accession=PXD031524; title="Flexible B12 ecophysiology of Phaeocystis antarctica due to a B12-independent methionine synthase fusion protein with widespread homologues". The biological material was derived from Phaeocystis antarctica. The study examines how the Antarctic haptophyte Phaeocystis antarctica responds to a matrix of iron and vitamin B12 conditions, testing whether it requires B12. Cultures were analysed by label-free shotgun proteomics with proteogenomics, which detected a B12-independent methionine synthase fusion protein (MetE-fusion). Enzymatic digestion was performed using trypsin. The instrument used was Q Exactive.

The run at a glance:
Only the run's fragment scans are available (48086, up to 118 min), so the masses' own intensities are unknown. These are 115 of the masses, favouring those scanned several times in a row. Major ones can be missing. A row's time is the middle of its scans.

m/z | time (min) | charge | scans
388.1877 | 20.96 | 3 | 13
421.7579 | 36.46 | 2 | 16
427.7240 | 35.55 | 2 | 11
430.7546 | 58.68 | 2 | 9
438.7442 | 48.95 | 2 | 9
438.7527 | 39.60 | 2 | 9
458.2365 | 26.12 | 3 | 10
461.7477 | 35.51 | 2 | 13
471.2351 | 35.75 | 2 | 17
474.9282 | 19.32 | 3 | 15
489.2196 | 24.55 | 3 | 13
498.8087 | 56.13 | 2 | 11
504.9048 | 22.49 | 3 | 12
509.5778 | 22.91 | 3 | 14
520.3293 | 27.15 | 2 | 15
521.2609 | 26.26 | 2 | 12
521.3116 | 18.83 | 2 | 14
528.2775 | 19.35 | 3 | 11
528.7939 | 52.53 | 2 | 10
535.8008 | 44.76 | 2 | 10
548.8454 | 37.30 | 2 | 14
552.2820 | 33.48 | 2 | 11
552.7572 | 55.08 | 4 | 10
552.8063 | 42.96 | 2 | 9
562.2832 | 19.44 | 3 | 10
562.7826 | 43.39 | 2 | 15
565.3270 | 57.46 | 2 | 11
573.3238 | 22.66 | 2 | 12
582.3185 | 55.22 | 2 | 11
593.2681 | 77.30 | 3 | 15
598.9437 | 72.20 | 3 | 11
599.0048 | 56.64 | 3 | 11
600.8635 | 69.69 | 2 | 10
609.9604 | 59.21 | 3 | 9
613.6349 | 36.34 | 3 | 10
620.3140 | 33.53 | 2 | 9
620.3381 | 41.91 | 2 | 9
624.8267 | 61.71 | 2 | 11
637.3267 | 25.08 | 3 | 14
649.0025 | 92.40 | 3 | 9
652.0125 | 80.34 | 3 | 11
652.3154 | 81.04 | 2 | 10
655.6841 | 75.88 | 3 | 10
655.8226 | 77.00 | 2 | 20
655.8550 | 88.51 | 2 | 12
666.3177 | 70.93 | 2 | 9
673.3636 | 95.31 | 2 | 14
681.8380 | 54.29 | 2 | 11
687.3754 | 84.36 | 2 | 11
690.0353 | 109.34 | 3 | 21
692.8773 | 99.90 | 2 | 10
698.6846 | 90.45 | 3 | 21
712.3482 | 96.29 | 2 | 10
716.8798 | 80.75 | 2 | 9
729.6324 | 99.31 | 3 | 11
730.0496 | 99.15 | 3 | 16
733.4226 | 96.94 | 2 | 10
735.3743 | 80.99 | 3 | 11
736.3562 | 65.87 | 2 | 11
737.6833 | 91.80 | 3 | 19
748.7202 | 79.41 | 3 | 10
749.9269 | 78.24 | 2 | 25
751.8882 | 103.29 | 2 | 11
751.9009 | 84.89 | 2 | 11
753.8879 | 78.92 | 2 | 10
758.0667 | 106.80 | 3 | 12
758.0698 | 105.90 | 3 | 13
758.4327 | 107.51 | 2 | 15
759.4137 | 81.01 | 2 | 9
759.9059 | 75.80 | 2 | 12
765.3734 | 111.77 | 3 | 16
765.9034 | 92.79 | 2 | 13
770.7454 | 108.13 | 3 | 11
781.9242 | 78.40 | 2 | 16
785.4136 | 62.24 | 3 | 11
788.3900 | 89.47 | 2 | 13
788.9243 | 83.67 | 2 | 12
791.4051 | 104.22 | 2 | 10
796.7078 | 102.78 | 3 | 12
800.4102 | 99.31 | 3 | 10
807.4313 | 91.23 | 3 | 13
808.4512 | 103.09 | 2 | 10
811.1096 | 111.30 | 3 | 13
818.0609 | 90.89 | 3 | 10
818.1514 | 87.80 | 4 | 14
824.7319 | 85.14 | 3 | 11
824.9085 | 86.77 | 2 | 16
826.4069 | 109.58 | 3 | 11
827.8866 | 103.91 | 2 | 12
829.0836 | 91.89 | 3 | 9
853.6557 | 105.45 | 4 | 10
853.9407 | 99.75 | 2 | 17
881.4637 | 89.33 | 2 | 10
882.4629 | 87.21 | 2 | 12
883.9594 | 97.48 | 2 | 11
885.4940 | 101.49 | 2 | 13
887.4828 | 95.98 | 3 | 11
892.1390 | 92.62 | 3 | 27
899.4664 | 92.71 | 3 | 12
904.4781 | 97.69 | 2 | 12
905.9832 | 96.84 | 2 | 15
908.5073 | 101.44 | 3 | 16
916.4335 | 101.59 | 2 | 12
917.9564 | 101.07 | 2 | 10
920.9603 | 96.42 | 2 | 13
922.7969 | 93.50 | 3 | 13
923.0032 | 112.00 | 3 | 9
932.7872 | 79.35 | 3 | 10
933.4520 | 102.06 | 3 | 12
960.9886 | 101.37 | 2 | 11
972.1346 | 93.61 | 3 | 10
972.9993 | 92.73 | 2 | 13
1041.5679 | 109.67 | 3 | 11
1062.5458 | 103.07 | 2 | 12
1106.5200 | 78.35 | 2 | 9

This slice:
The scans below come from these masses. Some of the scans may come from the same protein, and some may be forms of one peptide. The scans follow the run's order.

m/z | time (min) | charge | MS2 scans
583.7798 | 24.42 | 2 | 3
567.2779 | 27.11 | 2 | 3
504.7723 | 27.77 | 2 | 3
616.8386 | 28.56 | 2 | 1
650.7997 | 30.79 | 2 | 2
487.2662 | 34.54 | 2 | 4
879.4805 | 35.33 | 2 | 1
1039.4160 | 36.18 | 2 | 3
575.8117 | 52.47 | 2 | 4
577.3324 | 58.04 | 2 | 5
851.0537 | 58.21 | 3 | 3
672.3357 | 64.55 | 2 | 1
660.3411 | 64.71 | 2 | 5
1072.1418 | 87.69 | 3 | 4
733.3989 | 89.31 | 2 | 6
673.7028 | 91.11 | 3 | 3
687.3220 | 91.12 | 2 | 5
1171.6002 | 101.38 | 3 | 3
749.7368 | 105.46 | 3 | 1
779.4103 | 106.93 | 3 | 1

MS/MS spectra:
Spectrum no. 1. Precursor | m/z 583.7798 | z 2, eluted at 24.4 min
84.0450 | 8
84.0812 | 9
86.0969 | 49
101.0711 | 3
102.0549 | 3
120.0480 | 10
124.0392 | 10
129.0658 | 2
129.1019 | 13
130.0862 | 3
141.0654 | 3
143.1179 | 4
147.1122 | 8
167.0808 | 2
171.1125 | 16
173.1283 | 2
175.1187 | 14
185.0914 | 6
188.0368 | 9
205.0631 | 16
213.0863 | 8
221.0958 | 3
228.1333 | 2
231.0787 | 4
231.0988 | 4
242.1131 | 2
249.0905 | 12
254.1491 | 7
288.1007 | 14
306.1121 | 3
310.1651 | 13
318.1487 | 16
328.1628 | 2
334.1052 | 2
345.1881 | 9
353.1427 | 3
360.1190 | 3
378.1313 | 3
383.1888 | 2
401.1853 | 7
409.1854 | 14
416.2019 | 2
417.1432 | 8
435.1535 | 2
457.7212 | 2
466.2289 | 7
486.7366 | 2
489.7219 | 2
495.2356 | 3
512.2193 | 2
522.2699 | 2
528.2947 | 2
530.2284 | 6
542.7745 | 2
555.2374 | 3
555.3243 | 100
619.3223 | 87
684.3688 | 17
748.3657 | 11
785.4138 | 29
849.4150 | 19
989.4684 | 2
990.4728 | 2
Peak identities: 175.1187 y1 +R, 409.1854 y3 +SM[Oxidation], 522.2699 y4 +I, 619.3223 y5 +P, 310.1651 y5++, 748.3657 y6 +E, 849.4150 y7 +T, 171.1125 b2 +LG, 318.1487 b3 +M[Oxidation], 345.1881 y3-CH4SO, 555.3243 y5-CH4SO, 684.3688 y6-CH4SO, 785.4138 y7-CH4SO, 416.2019 y7-H2O++, 489.7219 y8-H2O++, 989.4684 y9-CH4SO, 254.1491 b3-CH4SO, 401.1853 b4-H2O, 530.2284 b5-H2O, 143.1179 a2, 205.0631 internal-GM[Oxidation], 213.0863 internal-TE-H2O, 221.0958 internal-M[Oxidation]T-CO, 231.0787 internal-M[Oxidation]T-H2O, 231.0988 internal-TE, 249.0905 internal-M[Oxidation]T, 288.1007 internal-GM[Oxidation]T-H2O, 306.1121 internal-GM[Oxidation]T, 360.1190 internal-M[Oxidation]TE-H2O, 378.1313 internal-M[Oxidation]TE, 435.1535 internal-GM[Oxidation]TE, 84.0450 immonium E-H2O, 86.0969 immonium L/I, 102.0549 immonium E, 990.4728 y9-CH4SO isotope
Plausible peptides:
1. LGM[Oxidation]TEPISM[Oxidation]R, firm
Source protein: Uncharacterized protein (PANT1444_LOCUS3472, A0A7S0E3T2)

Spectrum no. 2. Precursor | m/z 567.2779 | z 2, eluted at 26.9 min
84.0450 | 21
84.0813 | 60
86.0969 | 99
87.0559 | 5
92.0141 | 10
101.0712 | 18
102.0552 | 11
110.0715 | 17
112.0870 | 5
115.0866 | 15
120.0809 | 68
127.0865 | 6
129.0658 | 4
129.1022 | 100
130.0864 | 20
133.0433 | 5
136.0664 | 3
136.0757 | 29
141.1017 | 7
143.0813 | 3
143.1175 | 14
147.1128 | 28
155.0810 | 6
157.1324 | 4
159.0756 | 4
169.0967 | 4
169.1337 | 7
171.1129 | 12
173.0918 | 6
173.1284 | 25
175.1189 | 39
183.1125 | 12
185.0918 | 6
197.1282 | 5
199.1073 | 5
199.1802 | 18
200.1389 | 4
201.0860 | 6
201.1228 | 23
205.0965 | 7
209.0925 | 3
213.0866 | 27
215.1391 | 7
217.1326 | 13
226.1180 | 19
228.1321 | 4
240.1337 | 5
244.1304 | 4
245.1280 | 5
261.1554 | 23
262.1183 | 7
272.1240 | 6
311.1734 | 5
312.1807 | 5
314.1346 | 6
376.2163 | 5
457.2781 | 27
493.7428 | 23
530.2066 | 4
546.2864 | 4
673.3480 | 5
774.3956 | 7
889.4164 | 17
Peak identities: 147.1128 y1 +K, 261.1554 y2 +N, 457.2781 y4 +PV, 673.3480 y6 +SE, 774.3956 y7 +T, 889.4164 y8 +D, 493.7428 y9++ +P, 245.1280 b2 +FP, 129.1022 y1-H2O, 130.0864 y1-NH3, 244.1304 y2-NH3, 217.1326 a2, 311.1734 internal-PVN, 314.1346 internal-PDT, 530.2066 internal-PDTSE, 84.0450 immonium E-H2O, 84.0813 immonium K-NH3, 87.0559 immonium N, 102.0552 immonium E, 120.0809 immonium F
Plausible peptides:
1. FPDTSEPVNK, firm
Source protein: Acetyl-CoA carboxylase (PANT1444_LOCUS14218, A0A7S0HNJ0)

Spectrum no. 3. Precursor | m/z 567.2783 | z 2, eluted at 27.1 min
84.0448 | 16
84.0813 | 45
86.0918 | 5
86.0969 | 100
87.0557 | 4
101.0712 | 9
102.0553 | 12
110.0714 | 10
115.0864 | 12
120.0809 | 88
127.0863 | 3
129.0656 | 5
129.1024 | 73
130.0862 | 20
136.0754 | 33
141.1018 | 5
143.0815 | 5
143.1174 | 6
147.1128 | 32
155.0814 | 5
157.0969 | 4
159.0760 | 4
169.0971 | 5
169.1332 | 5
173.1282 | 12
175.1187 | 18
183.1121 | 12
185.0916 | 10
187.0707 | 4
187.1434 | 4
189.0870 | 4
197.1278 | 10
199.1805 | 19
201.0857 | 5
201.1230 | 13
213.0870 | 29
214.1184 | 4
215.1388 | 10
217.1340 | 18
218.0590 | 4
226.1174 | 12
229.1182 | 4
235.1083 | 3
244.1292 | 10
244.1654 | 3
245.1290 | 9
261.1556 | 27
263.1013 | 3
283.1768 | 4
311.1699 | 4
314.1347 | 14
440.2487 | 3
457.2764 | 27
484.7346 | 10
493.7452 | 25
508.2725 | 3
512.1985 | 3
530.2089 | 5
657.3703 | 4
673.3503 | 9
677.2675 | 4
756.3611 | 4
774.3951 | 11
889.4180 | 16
Same precursor as scan 2 and at about the same time. The peaks in common include that scan's b2, y1, y2, y4, y6, y7, y8 and y9++.
Peak identities: 147.1128 y1 +K, 261.1556 y2 +N, 457.2764 y4 +PV, 673.3503 y6 +SE, 774.3951 y7 +T, 889.4180 y8 +D, 493.7452 y9++ +P, 245.1290 b2 +FP, 677.2675 b6, 129.1024 y1-H2O, 130.0862 y1-NH3, 244.1292 y2-NH3, 440.2487 y4-NH3, 484.7346 y9-H2O++, 217.1340 a2, 311.1699 internal-PVN, 314.1347 internal-PDT, 530.2089 internal-PDTSE, 84.0448 immonium E-H2O, 84.0813 immonium K-NH3, 87.0557 immonium N, 102.0553 immonium E, 120.0809 immonium F
Plausible peptides:
1. FPDTSEPVNK, firm
Source protein: Acetyl-CoA carboxylase (PANT1444_LOCUS14218, A0A7S0HNJ0)

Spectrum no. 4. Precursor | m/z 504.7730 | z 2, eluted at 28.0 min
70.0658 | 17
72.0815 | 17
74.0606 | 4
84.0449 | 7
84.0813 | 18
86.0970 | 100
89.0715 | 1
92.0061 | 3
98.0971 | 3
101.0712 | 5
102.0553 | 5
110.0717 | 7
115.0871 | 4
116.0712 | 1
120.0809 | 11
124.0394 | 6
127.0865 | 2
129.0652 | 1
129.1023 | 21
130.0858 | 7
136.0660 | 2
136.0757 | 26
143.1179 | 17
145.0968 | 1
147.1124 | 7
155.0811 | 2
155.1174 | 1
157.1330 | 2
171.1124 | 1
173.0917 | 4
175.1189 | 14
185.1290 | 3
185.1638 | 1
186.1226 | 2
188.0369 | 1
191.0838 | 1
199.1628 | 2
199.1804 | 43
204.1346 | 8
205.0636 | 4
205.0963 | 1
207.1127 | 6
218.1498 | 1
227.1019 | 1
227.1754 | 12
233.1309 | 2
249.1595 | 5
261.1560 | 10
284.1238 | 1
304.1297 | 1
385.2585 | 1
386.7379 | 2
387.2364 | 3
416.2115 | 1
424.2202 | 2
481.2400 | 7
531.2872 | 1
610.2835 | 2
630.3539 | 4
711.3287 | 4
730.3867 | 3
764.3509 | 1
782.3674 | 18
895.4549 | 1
Peak identities: 147.1124 y1 +K, 204.1346 y2 +G, 261.1560 y3 +G, 424.2202 y4 +Y, 481.2400 y5 +G, 610.2835 y6 +E, 711.3287 y7 +T, 782.3674 y8 +A, 895.4549 y9 +I, 227.1754 b2 +LI, 129.1023 y1-H2O, 130.0858 y1-NH3, 186.1226 y2-H2O, 764.3509 y8-H2O, 199.1804 a2, 145.0968 internal-AT-CO, 155.0811 internal-AT-H2O, 157.1330 internal-IA-CO, 173.0917 internal-AT, 185.1290 internal-IA, 74.0606 immonium T, 84.0449 immonium E-H2O, 84.0813 immonium K-NH3, 86.0970 immonium L/I, 102.0553 immonium E, 136.0757 immonium Y
Plausible peptides:
1. LIATEGYGGK, firm
Source protein: Uncharacterized protein (PANT1444_LOCUS3472, A0A7S0E3T2)

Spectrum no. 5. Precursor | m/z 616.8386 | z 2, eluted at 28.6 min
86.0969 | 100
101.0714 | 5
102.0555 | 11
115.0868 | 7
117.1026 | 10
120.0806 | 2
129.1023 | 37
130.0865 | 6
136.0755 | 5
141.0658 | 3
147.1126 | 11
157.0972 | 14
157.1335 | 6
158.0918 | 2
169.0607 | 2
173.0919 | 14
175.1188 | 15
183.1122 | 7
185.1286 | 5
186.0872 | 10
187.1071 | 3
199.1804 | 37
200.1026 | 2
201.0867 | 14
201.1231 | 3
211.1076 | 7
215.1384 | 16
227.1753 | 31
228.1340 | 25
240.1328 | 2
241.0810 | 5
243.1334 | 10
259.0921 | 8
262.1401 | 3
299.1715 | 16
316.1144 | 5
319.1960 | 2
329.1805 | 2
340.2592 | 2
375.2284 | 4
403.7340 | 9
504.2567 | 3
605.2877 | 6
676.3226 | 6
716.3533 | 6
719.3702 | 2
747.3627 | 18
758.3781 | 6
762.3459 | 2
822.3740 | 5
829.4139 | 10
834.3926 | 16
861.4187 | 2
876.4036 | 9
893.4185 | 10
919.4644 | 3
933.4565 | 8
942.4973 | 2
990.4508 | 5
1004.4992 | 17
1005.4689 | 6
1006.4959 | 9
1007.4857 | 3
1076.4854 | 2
Peak identities: 147.1126 y1 +K, 319.1960 y3 +AT, 822.3740 y8, 893.4185 y9 +A, 1006.4959 y10 +I, 227.1753 b2 +IL, 340.2592 b3 +I, 129.1023 y1-H2O, 130.0865 y1-NH3, 758.3781 y8-CH4SO, 829.4139 y9-CH4SO, 942.4973 y10-CH4SO, 199.1804 a2, 299.1715 internal-IAN, 86.0969 immonium L/I
Plausible peptides:
1. ILIANNGM[Oxidation]AATK, good
Source protein: Acetyl-CoA carboxylase (PANT1444_LOCUS14218, A0A7S0HNJ0)

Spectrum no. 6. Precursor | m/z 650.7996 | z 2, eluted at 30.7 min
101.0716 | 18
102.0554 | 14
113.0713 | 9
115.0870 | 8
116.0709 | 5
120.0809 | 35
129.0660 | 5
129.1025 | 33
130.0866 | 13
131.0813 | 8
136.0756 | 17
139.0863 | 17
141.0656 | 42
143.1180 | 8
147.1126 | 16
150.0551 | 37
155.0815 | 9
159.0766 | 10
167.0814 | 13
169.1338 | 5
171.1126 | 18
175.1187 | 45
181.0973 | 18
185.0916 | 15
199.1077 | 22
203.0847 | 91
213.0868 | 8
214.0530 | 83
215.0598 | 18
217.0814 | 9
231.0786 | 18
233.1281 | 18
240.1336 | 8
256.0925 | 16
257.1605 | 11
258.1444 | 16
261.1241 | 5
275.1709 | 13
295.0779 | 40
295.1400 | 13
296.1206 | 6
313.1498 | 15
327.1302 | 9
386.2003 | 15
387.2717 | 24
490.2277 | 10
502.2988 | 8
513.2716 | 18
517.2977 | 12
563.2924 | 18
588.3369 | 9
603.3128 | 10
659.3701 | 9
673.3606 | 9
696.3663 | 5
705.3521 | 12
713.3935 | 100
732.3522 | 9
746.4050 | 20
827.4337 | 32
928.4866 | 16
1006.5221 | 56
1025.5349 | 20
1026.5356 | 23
Peak identities: 147.1126 y1 +K, 275.1709 y2 +Q, 517.2977 y4 +LE, 588.3369 y5 +A, 659.3701 y6 +A, 746.4050 y7 +S, 1006.5221 y9 +PY, 295.0779 b2 +M[Oxidation]M[Oxidation], 129.1025 y1-H2O, 130.0866 y1-NH3, 257.1605 y2-H2O, 258.1444 y2-NH3, 386.2003 y3-H2O, 231.0786 b2-CH4SO, 101.0716 immonium Q, 102.0554 immonium E, 136.0756 immonium Y
Plausible peptides:
1. M[Oxidation]M[Oxidation]PYSAALEQK, firm
Source protein: Obg-like ATPase 1 (PANT1444_LOCUS9628, A0A7S0HH91)

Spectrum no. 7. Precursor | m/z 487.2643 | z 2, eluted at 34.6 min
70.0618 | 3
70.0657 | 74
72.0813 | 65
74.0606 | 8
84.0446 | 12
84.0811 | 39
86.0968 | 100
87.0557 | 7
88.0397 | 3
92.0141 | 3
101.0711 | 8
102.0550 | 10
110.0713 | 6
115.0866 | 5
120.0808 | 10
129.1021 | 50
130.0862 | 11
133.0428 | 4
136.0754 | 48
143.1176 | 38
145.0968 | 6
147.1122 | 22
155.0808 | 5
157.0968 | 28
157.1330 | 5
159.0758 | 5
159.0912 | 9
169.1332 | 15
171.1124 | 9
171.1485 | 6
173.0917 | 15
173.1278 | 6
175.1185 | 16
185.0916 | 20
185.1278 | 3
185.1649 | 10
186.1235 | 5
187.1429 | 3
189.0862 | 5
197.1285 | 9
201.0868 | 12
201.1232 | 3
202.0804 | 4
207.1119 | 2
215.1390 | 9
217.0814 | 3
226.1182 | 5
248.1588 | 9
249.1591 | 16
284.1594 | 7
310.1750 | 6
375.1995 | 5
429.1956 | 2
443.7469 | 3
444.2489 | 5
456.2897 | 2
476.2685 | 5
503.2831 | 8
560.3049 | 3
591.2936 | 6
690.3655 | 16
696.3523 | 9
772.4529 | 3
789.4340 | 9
Peak identities: 147.1122 y1 +K, 248.1588 y2 +T, 476.2685 y4 +DL, 591.2936 y5 +D, 690.3655 y6 +V, 789.4340 y7 +V, 443.7469 y8++ +P, 185.0916 b2 +SP, 284.1594 b3 +V, 129.1021 y1-H2O, 130.0862 y1-NH3, 157.0968 a2, 169.1332 internal-PV-CO, 187.1429 internal-LT-CO, 197.1285 internal-PV, 215.1390 internal-LT, 429.1956 internal-VVDD, 70.0657 immonium P, 72.0813 immonium V, 74.0606 immonium T, 84.0811 immonium K-NH3, 86.0968 immonium L/I, 88.0397 immonium D
Plausible peptides:
1. SPVVDDLTK, firm
Source protein: Acetyl-CoA carboxylase (PANT1444_LOCUS14218, A0A7S0HNJ0)

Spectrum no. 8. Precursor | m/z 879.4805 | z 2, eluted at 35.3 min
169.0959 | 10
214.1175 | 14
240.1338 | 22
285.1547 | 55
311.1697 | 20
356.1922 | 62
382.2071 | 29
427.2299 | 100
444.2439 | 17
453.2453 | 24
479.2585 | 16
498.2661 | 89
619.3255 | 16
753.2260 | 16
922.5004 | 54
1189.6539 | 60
Peak identities: no assignments
Plausible peptides: not identified

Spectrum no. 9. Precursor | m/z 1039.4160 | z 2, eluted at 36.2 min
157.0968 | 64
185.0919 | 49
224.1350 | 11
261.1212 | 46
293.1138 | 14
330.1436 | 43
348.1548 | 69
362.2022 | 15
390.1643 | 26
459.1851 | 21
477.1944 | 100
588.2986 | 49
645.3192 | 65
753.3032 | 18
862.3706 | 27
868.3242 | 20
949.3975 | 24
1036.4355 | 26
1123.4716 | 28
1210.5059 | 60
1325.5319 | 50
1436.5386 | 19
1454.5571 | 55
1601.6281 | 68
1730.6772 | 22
Peak identities: 362.2022 y3 +NTK, 588.2986 y5 +PE, 645.3192 y6 +G, 862.3706 y8 +GC[Carbamidomethyl], 949.3975 y9 +S, 1036.4355 y10 +S, 1123.4716 y11 +S, 1210.5059 y12 +S, 1325.5319 y13 +D, 1454.5571 y14 +E, 1601.6281 y15 +F, 1730.6772 y16 +E, 185.0919 b2 +SP, 348.1548 b3 +Y, 477.1944 b4 +E, 753.3032 b6 +FE, 868.3242 b7 +D, 1436.5386 y14-H2O, 330.1436 b3-H2O, 459.1851 b4-H2O, 157.0968 a2, 261.1212 internal-PY, 293.1138 internal-YE, 390.1643 internal-PYE
Plausible peptides:
1. SPYEFEDSSSSGC[Carbamidomethyl]GPENTK, firm
Source protein: Nitrate/nitrite transporter (PANT1444_LOCUS3289, A0A7S0E3J4)

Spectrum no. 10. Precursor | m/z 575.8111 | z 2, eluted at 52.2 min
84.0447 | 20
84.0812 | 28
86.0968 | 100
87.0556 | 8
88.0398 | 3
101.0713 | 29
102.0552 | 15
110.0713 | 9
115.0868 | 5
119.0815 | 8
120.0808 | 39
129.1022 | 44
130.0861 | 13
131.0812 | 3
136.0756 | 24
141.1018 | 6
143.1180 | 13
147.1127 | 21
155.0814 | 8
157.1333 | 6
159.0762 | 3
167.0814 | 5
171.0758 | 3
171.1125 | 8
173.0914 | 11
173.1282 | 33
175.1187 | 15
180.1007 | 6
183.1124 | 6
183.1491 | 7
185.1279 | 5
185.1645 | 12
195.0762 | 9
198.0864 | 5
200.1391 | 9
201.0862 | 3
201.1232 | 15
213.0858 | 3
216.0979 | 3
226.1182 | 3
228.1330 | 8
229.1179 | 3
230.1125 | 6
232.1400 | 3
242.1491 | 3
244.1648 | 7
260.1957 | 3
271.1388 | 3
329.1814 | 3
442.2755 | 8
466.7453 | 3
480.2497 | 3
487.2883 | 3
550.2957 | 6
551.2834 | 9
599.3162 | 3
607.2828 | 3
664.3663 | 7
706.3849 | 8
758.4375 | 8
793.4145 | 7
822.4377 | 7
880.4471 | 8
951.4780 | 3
Peak identities: 147.1127 y1 +K, 480.2497 y4 +SM[Oxidation]V, 551.2834 y5 +A, 664.3663 y6 +I, 822.4377 y8 +SA, 201.1232 b2 +SL, 329.1814 b3 +Q, 129.1022 y1-H2O, 130.0861 y1-NH3, 487.2883 y5-CH4SO, 758.4375 y8-CH4SO, 466.7453 y9-H2O++, 183.1124 b2-H2O, 173.1282 a2, 84.0447 immonium Q-NH3, 84.0812 immonium K-NH3, 86.0968 immonium L/I, 101.0713 immonium Q
Plausible peptides:
1. SLQSAIASM[Oxidation]VK, firm
Source protein: Uncharacterized protein (PANT1444_LOCUS3472, A0A7S0E3T2)
Likely co-fragmented peptide: EAASSGVDIFR, 2+, precursor 576.29. Ions: 175.1187 y1, 201.0862 b2, 550.2957 y4, 706.3849 y6, 793.4145 y7, 880.4471 y8

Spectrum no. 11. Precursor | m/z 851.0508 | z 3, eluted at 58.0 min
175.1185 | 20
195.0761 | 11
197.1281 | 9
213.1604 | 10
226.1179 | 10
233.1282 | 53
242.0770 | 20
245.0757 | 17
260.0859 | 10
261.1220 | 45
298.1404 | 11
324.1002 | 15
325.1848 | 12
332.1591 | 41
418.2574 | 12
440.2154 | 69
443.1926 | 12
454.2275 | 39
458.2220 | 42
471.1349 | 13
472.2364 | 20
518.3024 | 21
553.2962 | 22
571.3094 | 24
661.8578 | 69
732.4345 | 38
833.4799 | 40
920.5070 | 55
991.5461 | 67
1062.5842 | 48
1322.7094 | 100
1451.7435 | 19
Peak identities: 175.1185 y1 +R, 518.3024 y4 +TNK, 732.4345 y6 +TL, 833.4799 y7 +T, 920.5070 y8 +S, 991.5461 y9 +A, 1062.5842 y10 +A, 1322.7094 y12 +PY, 661.8578 y12++, 1451.7435 y13 +E, 260.0859 b3 +GSD, 242.0770 b3-H2O, 233.1282 internal-PY-CO, 245.0757 internal-DE, 261.1220 internal-PY, 324.1002 internal-C[Carbamidomethyl]Y, 332.1591 internal-PYA, 471.1349 internal-M[Oxidation]C[Carbamidomethyl]Y
Plausible peptides:
1. GSDEQM[Oxidation]C[Carbamidomethyl]YLEPYAASTTLTNKR, good
Source protein: Acetyl-CoA carboxylase (PANT1444_LOCUS14218, A0A7S0HNJ0)

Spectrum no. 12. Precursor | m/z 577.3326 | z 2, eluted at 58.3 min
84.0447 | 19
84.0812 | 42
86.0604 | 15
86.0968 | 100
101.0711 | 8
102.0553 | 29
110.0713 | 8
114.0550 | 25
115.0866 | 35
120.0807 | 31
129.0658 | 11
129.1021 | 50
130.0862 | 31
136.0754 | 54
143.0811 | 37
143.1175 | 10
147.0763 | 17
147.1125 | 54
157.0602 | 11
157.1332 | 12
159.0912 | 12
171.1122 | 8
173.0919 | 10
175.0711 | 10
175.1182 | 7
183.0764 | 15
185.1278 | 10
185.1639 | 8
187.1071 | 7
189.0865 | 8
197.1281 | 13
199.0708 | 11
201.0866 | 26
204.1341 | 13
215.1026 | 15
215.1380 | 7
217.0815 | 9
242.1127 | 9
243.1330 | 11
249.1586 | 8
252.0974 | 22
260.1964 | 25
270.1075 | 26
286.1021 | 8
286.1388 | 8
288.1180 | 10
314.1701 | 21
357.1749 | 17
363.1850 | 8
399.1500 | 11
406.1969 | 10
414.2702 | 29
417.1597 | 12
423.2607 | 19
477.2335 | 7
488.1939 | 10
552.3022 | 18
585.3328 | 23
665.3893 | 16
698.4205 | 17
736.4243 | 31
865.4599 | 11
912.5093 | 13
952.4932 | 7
Peak identities: 147.1125 y1 +K, 204.1341 y2 +G, 414.2702 y4 +PL, 585.3328 y6 +GN, 698.4205 y7 +I, 912.5093 y9 +DV, 143.0811 b2 +AA, 357.1749 b4 +VD, 129.1021 y1-H2O, 130.0862 y1-NH3, 187.1071 y2-NH3, 115.0866 a2, 286.1388 internal-AVD, 314.1701 internal-VDV, 84.0812 immonium K-NH3, 86.0968 immonium L/I
Plausible peptides:
1. AAVDVIGNPLGK, firm
Source protein: ADP,ATP carrier protein (PANT1444_LOCUS6771, A0A7S0HGL0)

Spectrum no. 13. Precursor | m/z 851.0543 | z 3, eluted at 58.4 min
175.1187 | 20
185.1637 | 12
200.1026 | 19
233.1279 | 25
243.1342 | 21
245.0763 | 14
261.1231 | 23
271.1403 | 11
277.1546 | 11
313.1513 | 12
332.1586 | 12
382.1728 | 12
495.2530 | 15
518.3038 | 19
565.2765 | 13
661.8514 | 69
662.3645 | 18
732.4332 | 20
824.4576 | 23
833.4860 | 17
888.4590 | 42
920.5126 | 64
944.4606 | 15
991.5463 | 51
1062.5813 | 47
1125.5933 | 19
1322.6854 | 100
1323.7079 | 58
Same precursor as scan 11 and at about the same time. Shared peaks include that scan's y4, y6, y7, y8, y9, y10, y12 and y12++.
Peak identities: 175.1187 y1 +R, 518.3038 y4 +TNK, 732.4332 y6 +TL, 833.4860 y7 +T, 920.5126 y8 +S, 991.5463 y9 +A, 1062.5813 y10 +A, 1322.6854 y12 +PY, 661.8514 y12++, 944.4606 y16++, 233.1279 internal-PY-CO, 243.1342 internal-LE, 245.0763 internal-DE, 261.1231 internal-PY, 277.1546 internal-YL, 332.1586 internal-PYA
Plausible peptides:
1. GSDEQM[Oxidation]C[Carbamidomethyl]YLEPYAASTTLTNKR, good
Source protein: Acetyl-CoA carboxylase (PANT1444_LOCUS14218, A0A7S0HNJ0)

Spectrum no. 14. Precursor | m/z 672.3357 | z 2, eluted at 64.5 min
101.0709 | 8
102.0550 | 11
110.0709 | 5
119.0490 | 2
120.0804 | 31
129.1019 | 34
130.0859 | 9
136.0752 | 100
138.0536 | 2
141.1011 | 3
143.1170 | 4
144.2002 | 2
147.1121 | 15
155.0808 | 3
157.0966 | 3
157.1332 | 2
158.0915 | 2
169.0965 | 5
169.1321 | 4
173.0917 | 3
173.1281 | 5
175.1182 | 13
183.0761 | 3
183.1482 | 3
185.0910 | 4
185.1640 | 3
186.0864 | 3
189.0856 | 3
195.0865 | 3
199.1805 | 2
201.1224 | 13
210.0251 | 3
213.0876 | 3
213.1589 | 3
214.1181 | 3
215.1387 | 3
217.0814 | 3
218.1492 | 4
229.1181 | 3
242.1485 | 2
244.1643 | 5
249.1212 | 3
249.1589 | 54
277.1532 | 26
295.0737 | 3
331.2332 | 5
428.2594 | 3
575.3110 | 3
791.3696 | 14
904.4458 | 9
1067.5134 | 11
Peak identities: 147.1121 y1 +K, 218.1492 y2 +A, 331.2332 y3 +L, 575.3110 y5 +ED, 791.3696 y7 +SE, 904.4458 y8 +L, 1067.5134 y9 +Y, 277.1532 b2 +YL, 129.1019 y1-H2O, 130.0859 y1-NH3, 201.1224 y2-NH3, 249.1589 a2, 189.0856 internal-SE-CO, 217.0814 internal-SE, 229.1181 internal-DL, 102.0550 immonium E, 136.0752 immonium Y
Plausible peptides:
1. YLYLSEEDLAK, good
Source protein: Acetyl-CoA carboxylase (PANT1444_LOCUS14218, A0A7S0HNJ0)

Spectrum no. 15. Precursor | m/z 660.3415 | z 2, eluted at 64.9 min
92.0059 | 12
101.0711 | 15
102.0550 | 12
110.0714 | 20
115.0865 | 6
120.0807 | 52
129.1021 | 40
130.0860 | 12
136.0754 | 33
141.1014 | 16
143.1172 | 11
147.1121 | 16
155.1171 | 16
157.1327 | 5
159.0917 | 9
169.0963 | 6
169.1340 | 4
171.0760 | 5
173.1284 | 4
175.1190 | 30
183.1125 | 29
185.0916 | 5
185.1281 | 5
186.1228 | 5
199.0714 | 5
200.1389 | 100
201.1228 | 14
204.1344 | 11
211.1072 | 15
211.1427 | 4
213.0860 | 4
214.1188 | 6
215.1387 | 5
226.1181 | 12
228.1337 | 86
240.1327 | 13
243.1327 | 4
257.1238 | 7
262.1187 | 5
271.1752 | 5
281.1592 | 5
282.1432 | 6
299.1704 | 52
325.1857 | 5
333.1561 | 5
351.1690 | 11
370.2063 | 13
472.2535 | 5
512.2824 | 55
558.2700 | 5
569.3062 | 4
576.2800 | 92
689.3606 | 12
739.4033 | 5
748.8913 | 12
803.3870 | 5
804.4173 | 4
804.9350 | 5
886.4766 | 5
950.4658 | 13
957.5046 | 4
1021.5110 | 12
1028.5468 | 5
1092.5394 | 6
Peak identities: 147.1121 y1 +K, 204.1344 y2 +G, 351.1690 y3 +M[Oxidation], 576.2800 y6 +PGA, 689.3606 y7 +L, 950.4658 y9 +FN, 1021.5110 y10 +A, 1092.5394 y11 +A, 228.1337 b2 +NL, 299.1704 b3 +A, 370.2063 b4 +A, 129.1021 y1-H2O, 130.0860 y1-NH3, 186.1228 y2-H2O, 333.1561 y3-H2O, 512.2824 y6-CH4SO, 739.4033 y8-CH4SO, 886.4766 y9-CH4SO, 1028.5468 y11-CH4SO, 211.1072 b2-NH3, 281.1592 b3-H2O, 282.1432 b3-NH3, 200.1389 a2, 271.1752 a3, 157.1327 internal-LA-CO, 185.1281 internal-LA, 211.1427 internal-LP, 226.1181 internal-PGA, 262.1187 internal-FN, 325.1857 internal-NLP, 472.2535 internal-FNLP, 120.0807 immonium F
Plausible peptides:
1. NLAAFNLPGAM[Oxidation]GK, firm
Source protein: Uncharacterized protein (PANT1444_LOCUS3472, A0A7S0E3T2)

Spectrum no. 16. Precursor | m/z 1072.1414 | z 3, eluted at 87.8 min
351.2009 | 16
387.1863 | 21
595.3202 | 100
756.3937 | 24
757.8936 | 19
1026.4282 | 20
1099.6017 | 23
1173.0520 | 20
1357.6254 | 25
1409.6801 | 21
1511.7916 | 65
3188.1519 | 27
Peak identities: 351.2009 y3 +FGK, 595.3202 y5 +PF, 1099.6017 y9, 1511.7916 y13, 756.3937 y13++, 387.1863 b4
Plausible peptides:
1. TGIDNPDSGM[Oxidation]GC[Carbamidomethyl]YAM[Oxidation]TPSDLTQFKPFFGK, tentative
Source protein: Uncharacterized protein (PANT1444_LOCUS3472, A0A7S0E3T2), if the peptide is right

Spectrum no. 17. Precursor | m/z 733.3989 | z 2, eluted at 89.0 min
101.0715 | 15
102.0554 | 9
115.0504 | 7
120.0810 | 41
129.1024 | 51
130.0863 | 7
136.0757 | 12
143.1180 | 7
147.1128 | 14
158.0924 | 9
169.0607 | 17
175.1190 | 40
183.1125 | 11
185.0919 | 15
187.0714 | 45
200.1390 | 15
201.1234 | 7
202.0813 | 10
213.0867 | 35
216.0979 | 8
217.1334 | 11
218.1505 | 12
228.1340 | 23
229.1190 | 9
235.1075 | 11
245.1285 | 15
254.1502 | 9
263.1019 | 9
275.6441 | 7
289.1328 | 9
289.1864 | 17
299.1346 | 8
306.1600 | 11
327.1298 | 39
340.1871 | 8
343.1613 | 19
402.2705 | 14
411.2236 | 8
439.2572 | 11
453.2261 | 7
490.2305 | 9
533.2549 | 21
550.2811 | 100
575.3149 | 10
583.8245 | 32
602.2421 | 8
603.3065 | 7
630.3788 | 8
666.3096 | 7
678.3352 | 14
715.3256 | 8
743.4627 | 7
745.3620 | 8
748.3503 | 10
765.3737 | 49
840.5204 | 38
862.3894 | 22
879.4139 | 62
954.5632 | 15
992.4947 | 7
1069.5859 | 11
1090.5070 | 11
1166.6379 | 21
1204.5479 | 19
Peak identities: 147.1128 y1 +K, 218.1505 y2 +A, 289.1864 y3 +A, 402.2705 y4 +I, 630.3788 y6 +EV, 743.4627 y7 +L, 840.5204 y8 +P, 954.5632 y9 +N, 1069.5859 y10 +D, 1166.6379 y11 +P, 583.8245 y11++, 187.0714 b2 +EG, 129.1024 y1-H2O, 130.0863 y1-NH3, 200.1390 y2-H2O, 201.1234 y2-NH3, 575.3149 y11-NH3++, 169.0607 b2-H2O, 102.0554 a1, 327.1298 internal-PDN, 340.1871 internal-PLE, 439.2572 internal-PLEV, 666.3096 internal-PDNPLE
Plausible peptides:
1. EGLPDNPLEVIAAK, firm
Source protein: Uncharacterized protein (PANT1444_LOCUS3472, A0A7S0E3T2)
Likely co-fragmented peptide: GGLDFLKDDENINSQPFMR, 3+, precursor 732.68. Ions: 115.0504 b2, 175.1190 y1, 228.1340 b3, 306.1600 y2, 343.1613 b4, 453.2261 y3, 490.2305 b5, 550.2811 y4, 678.3352 y5, 765.3737 y6, 879.4139 y7, 992.4947 y8, 1090.5070 b10, 1204.5479 b11

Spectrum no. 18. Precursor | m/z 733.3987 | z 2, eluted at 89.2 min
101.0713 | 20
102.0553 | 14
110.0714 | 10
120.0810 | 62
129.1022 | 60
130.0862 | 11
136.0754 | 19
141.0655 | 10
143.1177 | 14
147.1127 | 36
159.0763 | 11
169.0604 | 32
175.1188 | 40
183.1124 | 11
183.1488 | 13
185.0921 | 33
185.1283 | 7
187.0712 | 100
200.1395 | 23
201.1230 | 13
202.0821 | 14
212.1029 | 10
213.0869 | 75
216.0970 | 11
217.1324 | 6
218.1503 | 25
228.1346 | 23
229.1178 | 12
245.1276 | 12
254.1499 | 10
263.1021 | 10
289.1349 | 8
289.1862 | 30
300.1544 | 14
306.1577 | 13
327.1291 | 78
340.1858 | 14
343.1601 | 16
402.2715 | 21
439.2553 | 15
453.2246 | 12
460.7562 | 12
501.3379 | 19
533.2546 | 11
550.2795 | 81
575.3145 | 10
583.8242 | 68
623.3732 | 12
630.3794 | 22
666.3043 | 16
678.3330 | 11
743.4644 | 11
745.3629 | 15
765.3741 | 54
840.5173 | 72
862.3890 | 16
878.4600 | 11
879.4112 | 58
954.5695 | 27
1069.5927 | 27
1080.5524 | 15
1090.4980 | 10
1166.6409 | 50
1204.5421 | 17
Same precursor as scan 17 and at about the same time. Shared peaks include that scan's y4, y6, y7, y8, y9, y10, y11 and y11++.
Peak identities: 147.1127 y1 +K, 218.1503 y2 +A, 289.1862 y3 +A, 402.2715 y4 +I, 501.3379 y5 +V, 630.3794 y6 +E, 743.4644 y7 +L, 840.5173 y8 +P, 954.5695 y9 +N, 1069.5927 y10 +D, 1166.6409 y11 +P, 583.8242 y11++, 187.0712 b2 +EG, 300.1544 b3 +L, 129.1022 y1-H2O, 130.0862 y1-NH3, 200.1395 y2-H2O, 201.1230 y2-NH3, 575.3145 y11-NH3++, 169.0604 b2-H2O, 102.0553 a1, 159.0763 a2, 327.1291 internal-PDN, 340.1858 internal-PLE, 439.2553 internal-PLEV, 623.3732 internal-PLEVIA, 666.3043 internal-PDNPLE
Plausible peptides:
1. EGLPDNPLEVIAAK, firm
Source protein: Uncharacterized protein (PANT1444_LOCUS3472, A0A7S0E3T2)
Likely co-fragmented peptide: GGLDFLKDDENINSQPFMR, 3+, precursor 732.68. Ions: 175.1188 y1, 228.1346 b3, 306.1577 y2, 343.1601 b4, 453.2246 y3, 550.2795 y4, 765.3741 y6, 879.4112 y7, 1090.4980 b10, 1204.5421 b11

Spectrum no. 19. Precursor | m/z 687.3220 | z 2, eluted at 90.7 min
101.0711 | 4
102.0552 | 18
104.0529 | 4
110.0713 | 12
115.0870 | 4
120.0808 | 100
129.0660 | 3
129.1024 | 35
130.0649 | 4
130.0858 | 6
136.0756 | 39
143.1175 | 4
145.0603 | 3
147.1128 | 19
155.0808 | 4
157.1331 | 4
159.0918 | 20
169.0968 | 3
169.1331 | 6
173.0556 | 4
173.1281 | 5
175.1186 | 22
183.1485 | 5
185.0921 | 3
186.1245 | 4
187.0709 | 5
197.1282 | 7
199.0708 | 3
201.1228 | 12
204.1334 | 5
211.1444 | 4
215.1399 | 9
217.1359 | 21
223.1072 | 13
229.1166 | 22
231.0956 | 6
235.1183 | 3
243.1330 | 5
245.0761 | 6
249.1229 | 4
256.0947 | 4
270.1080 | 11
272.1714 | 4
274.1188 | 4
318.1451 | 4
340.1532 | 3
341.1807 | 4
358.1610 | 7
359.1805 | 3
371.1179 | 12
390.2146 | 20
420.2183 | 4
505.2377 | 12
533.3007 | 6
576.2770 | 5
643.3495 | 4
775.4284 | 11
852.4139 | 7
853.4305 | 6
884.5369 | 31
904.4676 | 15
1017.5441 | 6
Peak identities: 147.1128 y1 +K, 204.1334 y2 +G, 390.2146 y3 +W, 505.2377 y4 +D, 576.2770 y5 +A, 852.4139 y7 +YL, 145.0603 b2 +GS, 129.1024 y1-H2O, 130.0858 y1-NH3, 186.1245 y2-H2O, 274.1188 b3-H2O, 102.0552 immonium E, 120.0808 immonium F, 136.0756 immonium Y, 159.0918 immonium W
Plausible peptides:
1. GSFTEYLADWGK, firm
Source protein: Acetyl-CoA carboxylase (PANT1444_LOCUS14218, A0A7S0HNJ0)

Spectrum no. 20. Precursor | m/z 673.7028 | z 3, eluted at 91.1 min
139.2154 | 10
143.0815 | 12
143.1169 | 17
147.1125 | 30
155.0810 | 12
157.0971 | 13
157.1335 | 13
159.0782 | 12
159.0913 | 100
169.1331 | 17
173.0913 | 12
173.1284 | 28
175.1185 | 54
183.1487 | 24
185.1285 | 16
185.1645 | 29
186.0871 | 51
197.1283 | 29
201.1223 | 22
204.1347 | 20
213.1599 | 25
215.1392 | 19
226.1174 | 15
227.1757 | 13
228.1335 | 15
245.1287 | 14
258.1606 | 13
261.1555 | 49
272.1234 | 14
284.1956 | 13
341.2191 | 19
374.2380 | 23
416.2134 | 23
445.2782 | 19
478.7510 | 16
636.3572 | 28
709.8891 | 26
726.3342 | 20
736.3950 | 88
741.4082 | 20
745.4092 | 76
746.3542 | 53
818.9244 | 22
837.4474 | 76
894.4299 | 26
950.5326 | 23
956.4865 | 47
Peak identities: 147.1125 y1 +K, 261.1555 y2 +N, 374.2380 y3 +L, 445.2782 y4 +A, 736.3950 y7 +GFS, 837.4474 y8 +T, 950.5326 y9 +L, 213.1599 b2 +VI, 341.2191 b3 +Q, 746.3542 b7, 956.4865 b9 +PI, 185.1645 a2
Plausible peptides:
1. VIQM[Oxidation]SNGPIILTGFSALNK, firm
Source protein: Acetyl-CoA carboxylase (PANT1444_LOCUS14218, A0A7S0HNJ0)

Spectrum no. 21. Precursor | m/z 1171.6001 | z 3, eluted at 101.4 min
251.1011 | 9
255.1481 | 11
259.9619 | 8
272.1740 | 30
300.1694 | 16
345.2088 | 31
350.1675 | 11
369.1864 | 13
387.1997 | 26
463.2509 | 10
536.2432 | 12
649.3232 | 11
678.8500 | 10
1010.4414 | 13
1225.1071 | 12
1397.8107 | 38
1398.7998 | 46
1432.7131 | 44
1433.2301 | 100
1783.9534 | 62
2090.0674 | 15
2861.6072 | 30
Peak identities: 345.2088 y3 +PTK, 1397.8107 y12, 1783.9534 y16, 1432.7131 y27++, 300.1694 b2 +WL, 387.1997 b3 +S, 649.3232 b5 +YV, 369.1864 b3-H2O, 272.1740 a2, 251.1011 internal-SY, 350.1675 internal-SYV, 463.2509 internal-LSYV
Plausible peptides:
1. WLSYVPYSAASQASFAPSSDPVERPITFLPTK, tentative
Source protein: Acetyl-CoA carboxylase (PANT1444_LOCUS14218, A0A7S0HNJ0), if the peptide is right

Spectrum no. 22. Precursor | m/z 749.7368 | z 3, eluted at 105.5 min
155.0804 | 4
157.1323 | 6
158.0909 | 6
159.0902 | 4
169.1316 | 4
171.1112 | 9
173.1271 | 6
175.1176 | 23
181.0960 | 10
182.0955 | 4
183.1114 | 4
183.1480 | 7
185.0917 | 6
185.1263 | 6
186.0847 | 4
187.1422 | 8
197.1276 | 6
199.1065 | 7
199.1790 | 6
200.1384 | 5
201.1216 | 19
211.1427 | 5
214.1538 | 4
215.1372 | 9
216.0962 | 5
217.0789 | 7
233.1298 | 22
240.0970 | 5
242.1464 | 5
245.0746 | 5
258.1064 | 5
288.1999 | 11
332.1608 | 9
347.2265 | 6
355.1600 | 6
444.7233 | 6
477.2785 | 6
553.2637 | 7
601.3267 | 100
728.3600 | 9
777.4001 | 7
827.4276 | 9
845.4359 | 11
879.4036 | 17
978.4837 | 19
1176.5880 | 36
Peak identities: 175.1176 y1 +R, 288.1999 y2 +L, 601.3267 y5 +PSE, 879.4036 y7 +YD, 978.4837 y8 +V, 1176.5880 y10 +PT, 845.4359 b8, 158.0909 y1-NH3, 197.1276 b2-CH4SO, 728.3600 b7-H2O, 827.4276 b8-H2O, 233.1298 a2, 171.1112 internal-PT-CO, 173.1271 internal-VT-CO, 181.0960 internal-PT-H2O, 183.1114 internal-VT-H2O, 183.1480 internal-LP-CO, 185.0917 internal-PS, 199.1065 internal-PT, 201.1216 internal-VT, 211.1427 internal-LP, 217.0789 internal-SE
Plausible peptides:
1. M[Oxidation]ILDGVTVLLPTVYDPSELR, good
Source protein: Acetyl-CoA carboxylase (PANT1444_LOCUS14218, A0A7S0HNJ0)

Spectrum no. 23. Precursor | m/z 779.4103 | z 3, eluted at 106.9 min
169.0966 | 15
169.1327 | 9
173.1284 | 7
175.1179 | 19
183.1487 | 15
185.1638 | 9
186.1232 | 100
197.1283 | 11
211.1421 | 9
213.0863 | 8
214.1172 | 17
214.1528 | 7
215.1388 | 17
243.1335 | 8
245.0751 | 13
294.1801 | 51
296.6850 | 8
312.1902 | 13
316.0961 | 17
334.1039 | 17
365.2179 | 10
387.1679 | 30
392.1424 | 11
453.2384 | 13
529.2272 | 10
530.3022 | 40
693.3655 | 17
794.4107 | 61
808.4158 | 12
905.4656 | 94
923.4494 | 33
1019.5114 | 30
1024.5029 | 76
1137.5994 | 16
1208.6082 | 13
Peak identities: 175.1179 y1 +R, 530.3022 y5, 693.3655 y6 +Y, 794.4107 y7 +T, 923.4494 y8 +E, 1024.5029 y9 +T, 1137.5994 y10 +I, 1208.6082 y11 +A, 334.1039 b3 +EGM[Oxidation], 316.0961 b3-H2O, 169.0966 internal-AP, 183.1487 internal-PL-CO, 197.1283 internal-TL-H2O, 211.1421 internal-PL, 215.1388 internal-TL, 294.1801 internal-PLT-H2O, 312.1902 internal-PLT
Plausible peptides:
1. EGM[Oxidation]VVTLAPLTAITETYANGLR, good
Source protein: Acetyl-CoA carboxylase (PANT1444_LOCUS14218, A0A7S0HNJ0)

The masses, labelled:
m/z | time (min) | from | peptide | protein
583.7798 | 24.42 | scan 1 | LGM[Oxidation]TEPISM[Oxidation]R | Uncharacterized protein (A0A7S0E3T2)
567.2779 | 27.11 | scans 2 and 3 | FPDTSEPVNK | Acetyl-CoA carboxylase (A0A7S0HNJ0)
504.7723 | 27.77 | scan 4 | LIATEGYGGK | Uncharacterized protein (A0A7S0E3T2)
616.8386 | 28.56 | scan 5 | ILIANNGM[Oxidation]AATK | Acetyl-CoA carboxylase (A0A7S0HNJ0)
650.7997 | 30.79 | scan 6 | M[Oxidation]M[Oxidation]PYSAALEQK | Obg-like ATPase 1 (A0A7S0HH91)
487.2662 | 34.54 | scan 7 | SPVVDDLTK | Acetyl-CoA carboxylase (A0A7S0HNJ0)
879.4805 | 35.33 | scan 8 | unlabelled | -
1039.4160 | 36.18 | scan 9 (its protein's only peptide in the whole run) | SPYEFEDSSSSGC[Carbamidomethyl]GPENTK | Nitrate/nitrite transporter (A0A7S0E3J4) (rests on one peptide)
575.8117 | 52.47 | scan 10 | SLQSAIASM[Oxidation]VK | Uncharacterized protein (A0A7S0E3T2)
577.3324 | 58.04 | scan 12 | AAVDVIGNPLGK | ADP,ATP carrier protein (A0A7S0HGL0)
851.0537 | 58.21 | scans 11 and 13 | GSDEQM[Oxidation]C[Carbamidomethyl]YLEPYAASTTLTNKR | Acetyl-CoA carboxylase (A0A7S0HNJ0)
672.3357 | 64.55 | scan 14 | YLYLSEEDLAK | Acetyl-CoA carboxylase (A0A7S0HNJ0)
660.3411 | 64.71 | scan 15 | NLAAFNLPGAM[Oxidation]GK | Uncharacterized protein (A0A7S0E3T2)
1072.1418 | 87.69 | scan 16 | TGIDNPDSGM[Oxidation]GC[Carbamidomethyl]YAM[Oxidation]TPSDLTQFKPFFGK (uncertain) | Uncharacterized protein (A0A7S0E3T2), if the peptide is right
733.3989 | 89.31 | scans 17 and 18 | EGLPDNPLEVIAAK | Uncharacterized protein (A0A7S0E3T2)
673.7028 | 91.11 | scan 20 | VIQM[Oxidation]SNGPIILTGFSALNK | Acetyl-CoA carboxylase (A0A7S0HNJ0)
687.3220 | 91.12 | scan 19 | GSFTEYLADWGK | Acetyl-CoA carboxylase (A0A7S0HNJ0)
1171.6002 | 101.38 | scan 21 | WLSYVPYSAASQASFAPSSDPVERPITFLPTK (uncertain) | Acetyl-CoA carboxylase (A0A7S0HNJ0), if the peptide is right
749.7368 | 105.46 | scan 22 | M[Oxidation]ILDGVTVLLPTVYDPSELR | Acetyl-CoA carboxylase (A0A7S0HNJ0)
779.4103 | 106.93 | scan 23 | EGM[Oxidation]VVTLAPLTAITETYANGLR | Acetyl-CoA carboxylase (A0A7S0HNJ0)

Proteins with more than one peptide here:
- Scans 1, 4, 10, 15, 17 and 18: 5 peptides of Uncharacterized protein (PANT1444_LOCUS3472, A0A7S0E3T2). These scans cover residues 30-54, 176-185, 191-203 and 220-229 of its 331 residues. Scan 16 may belong here too.
- Scans 2, 3, 5, 7, 11, 13, 14, 19, 20, 22 and 23: 9 peptides of Acetyl-CoA carboxylase (PANT1444_LOCUS14218, A0A7S0HNJ0). These scans cover residues 77-85, 113-124, 730-749, 949-970, 1205-1214, 1472-1493, 1653-1663, 1740-1758 and 1860-1871 of its 2212 residues. Scan 21 may belong here too.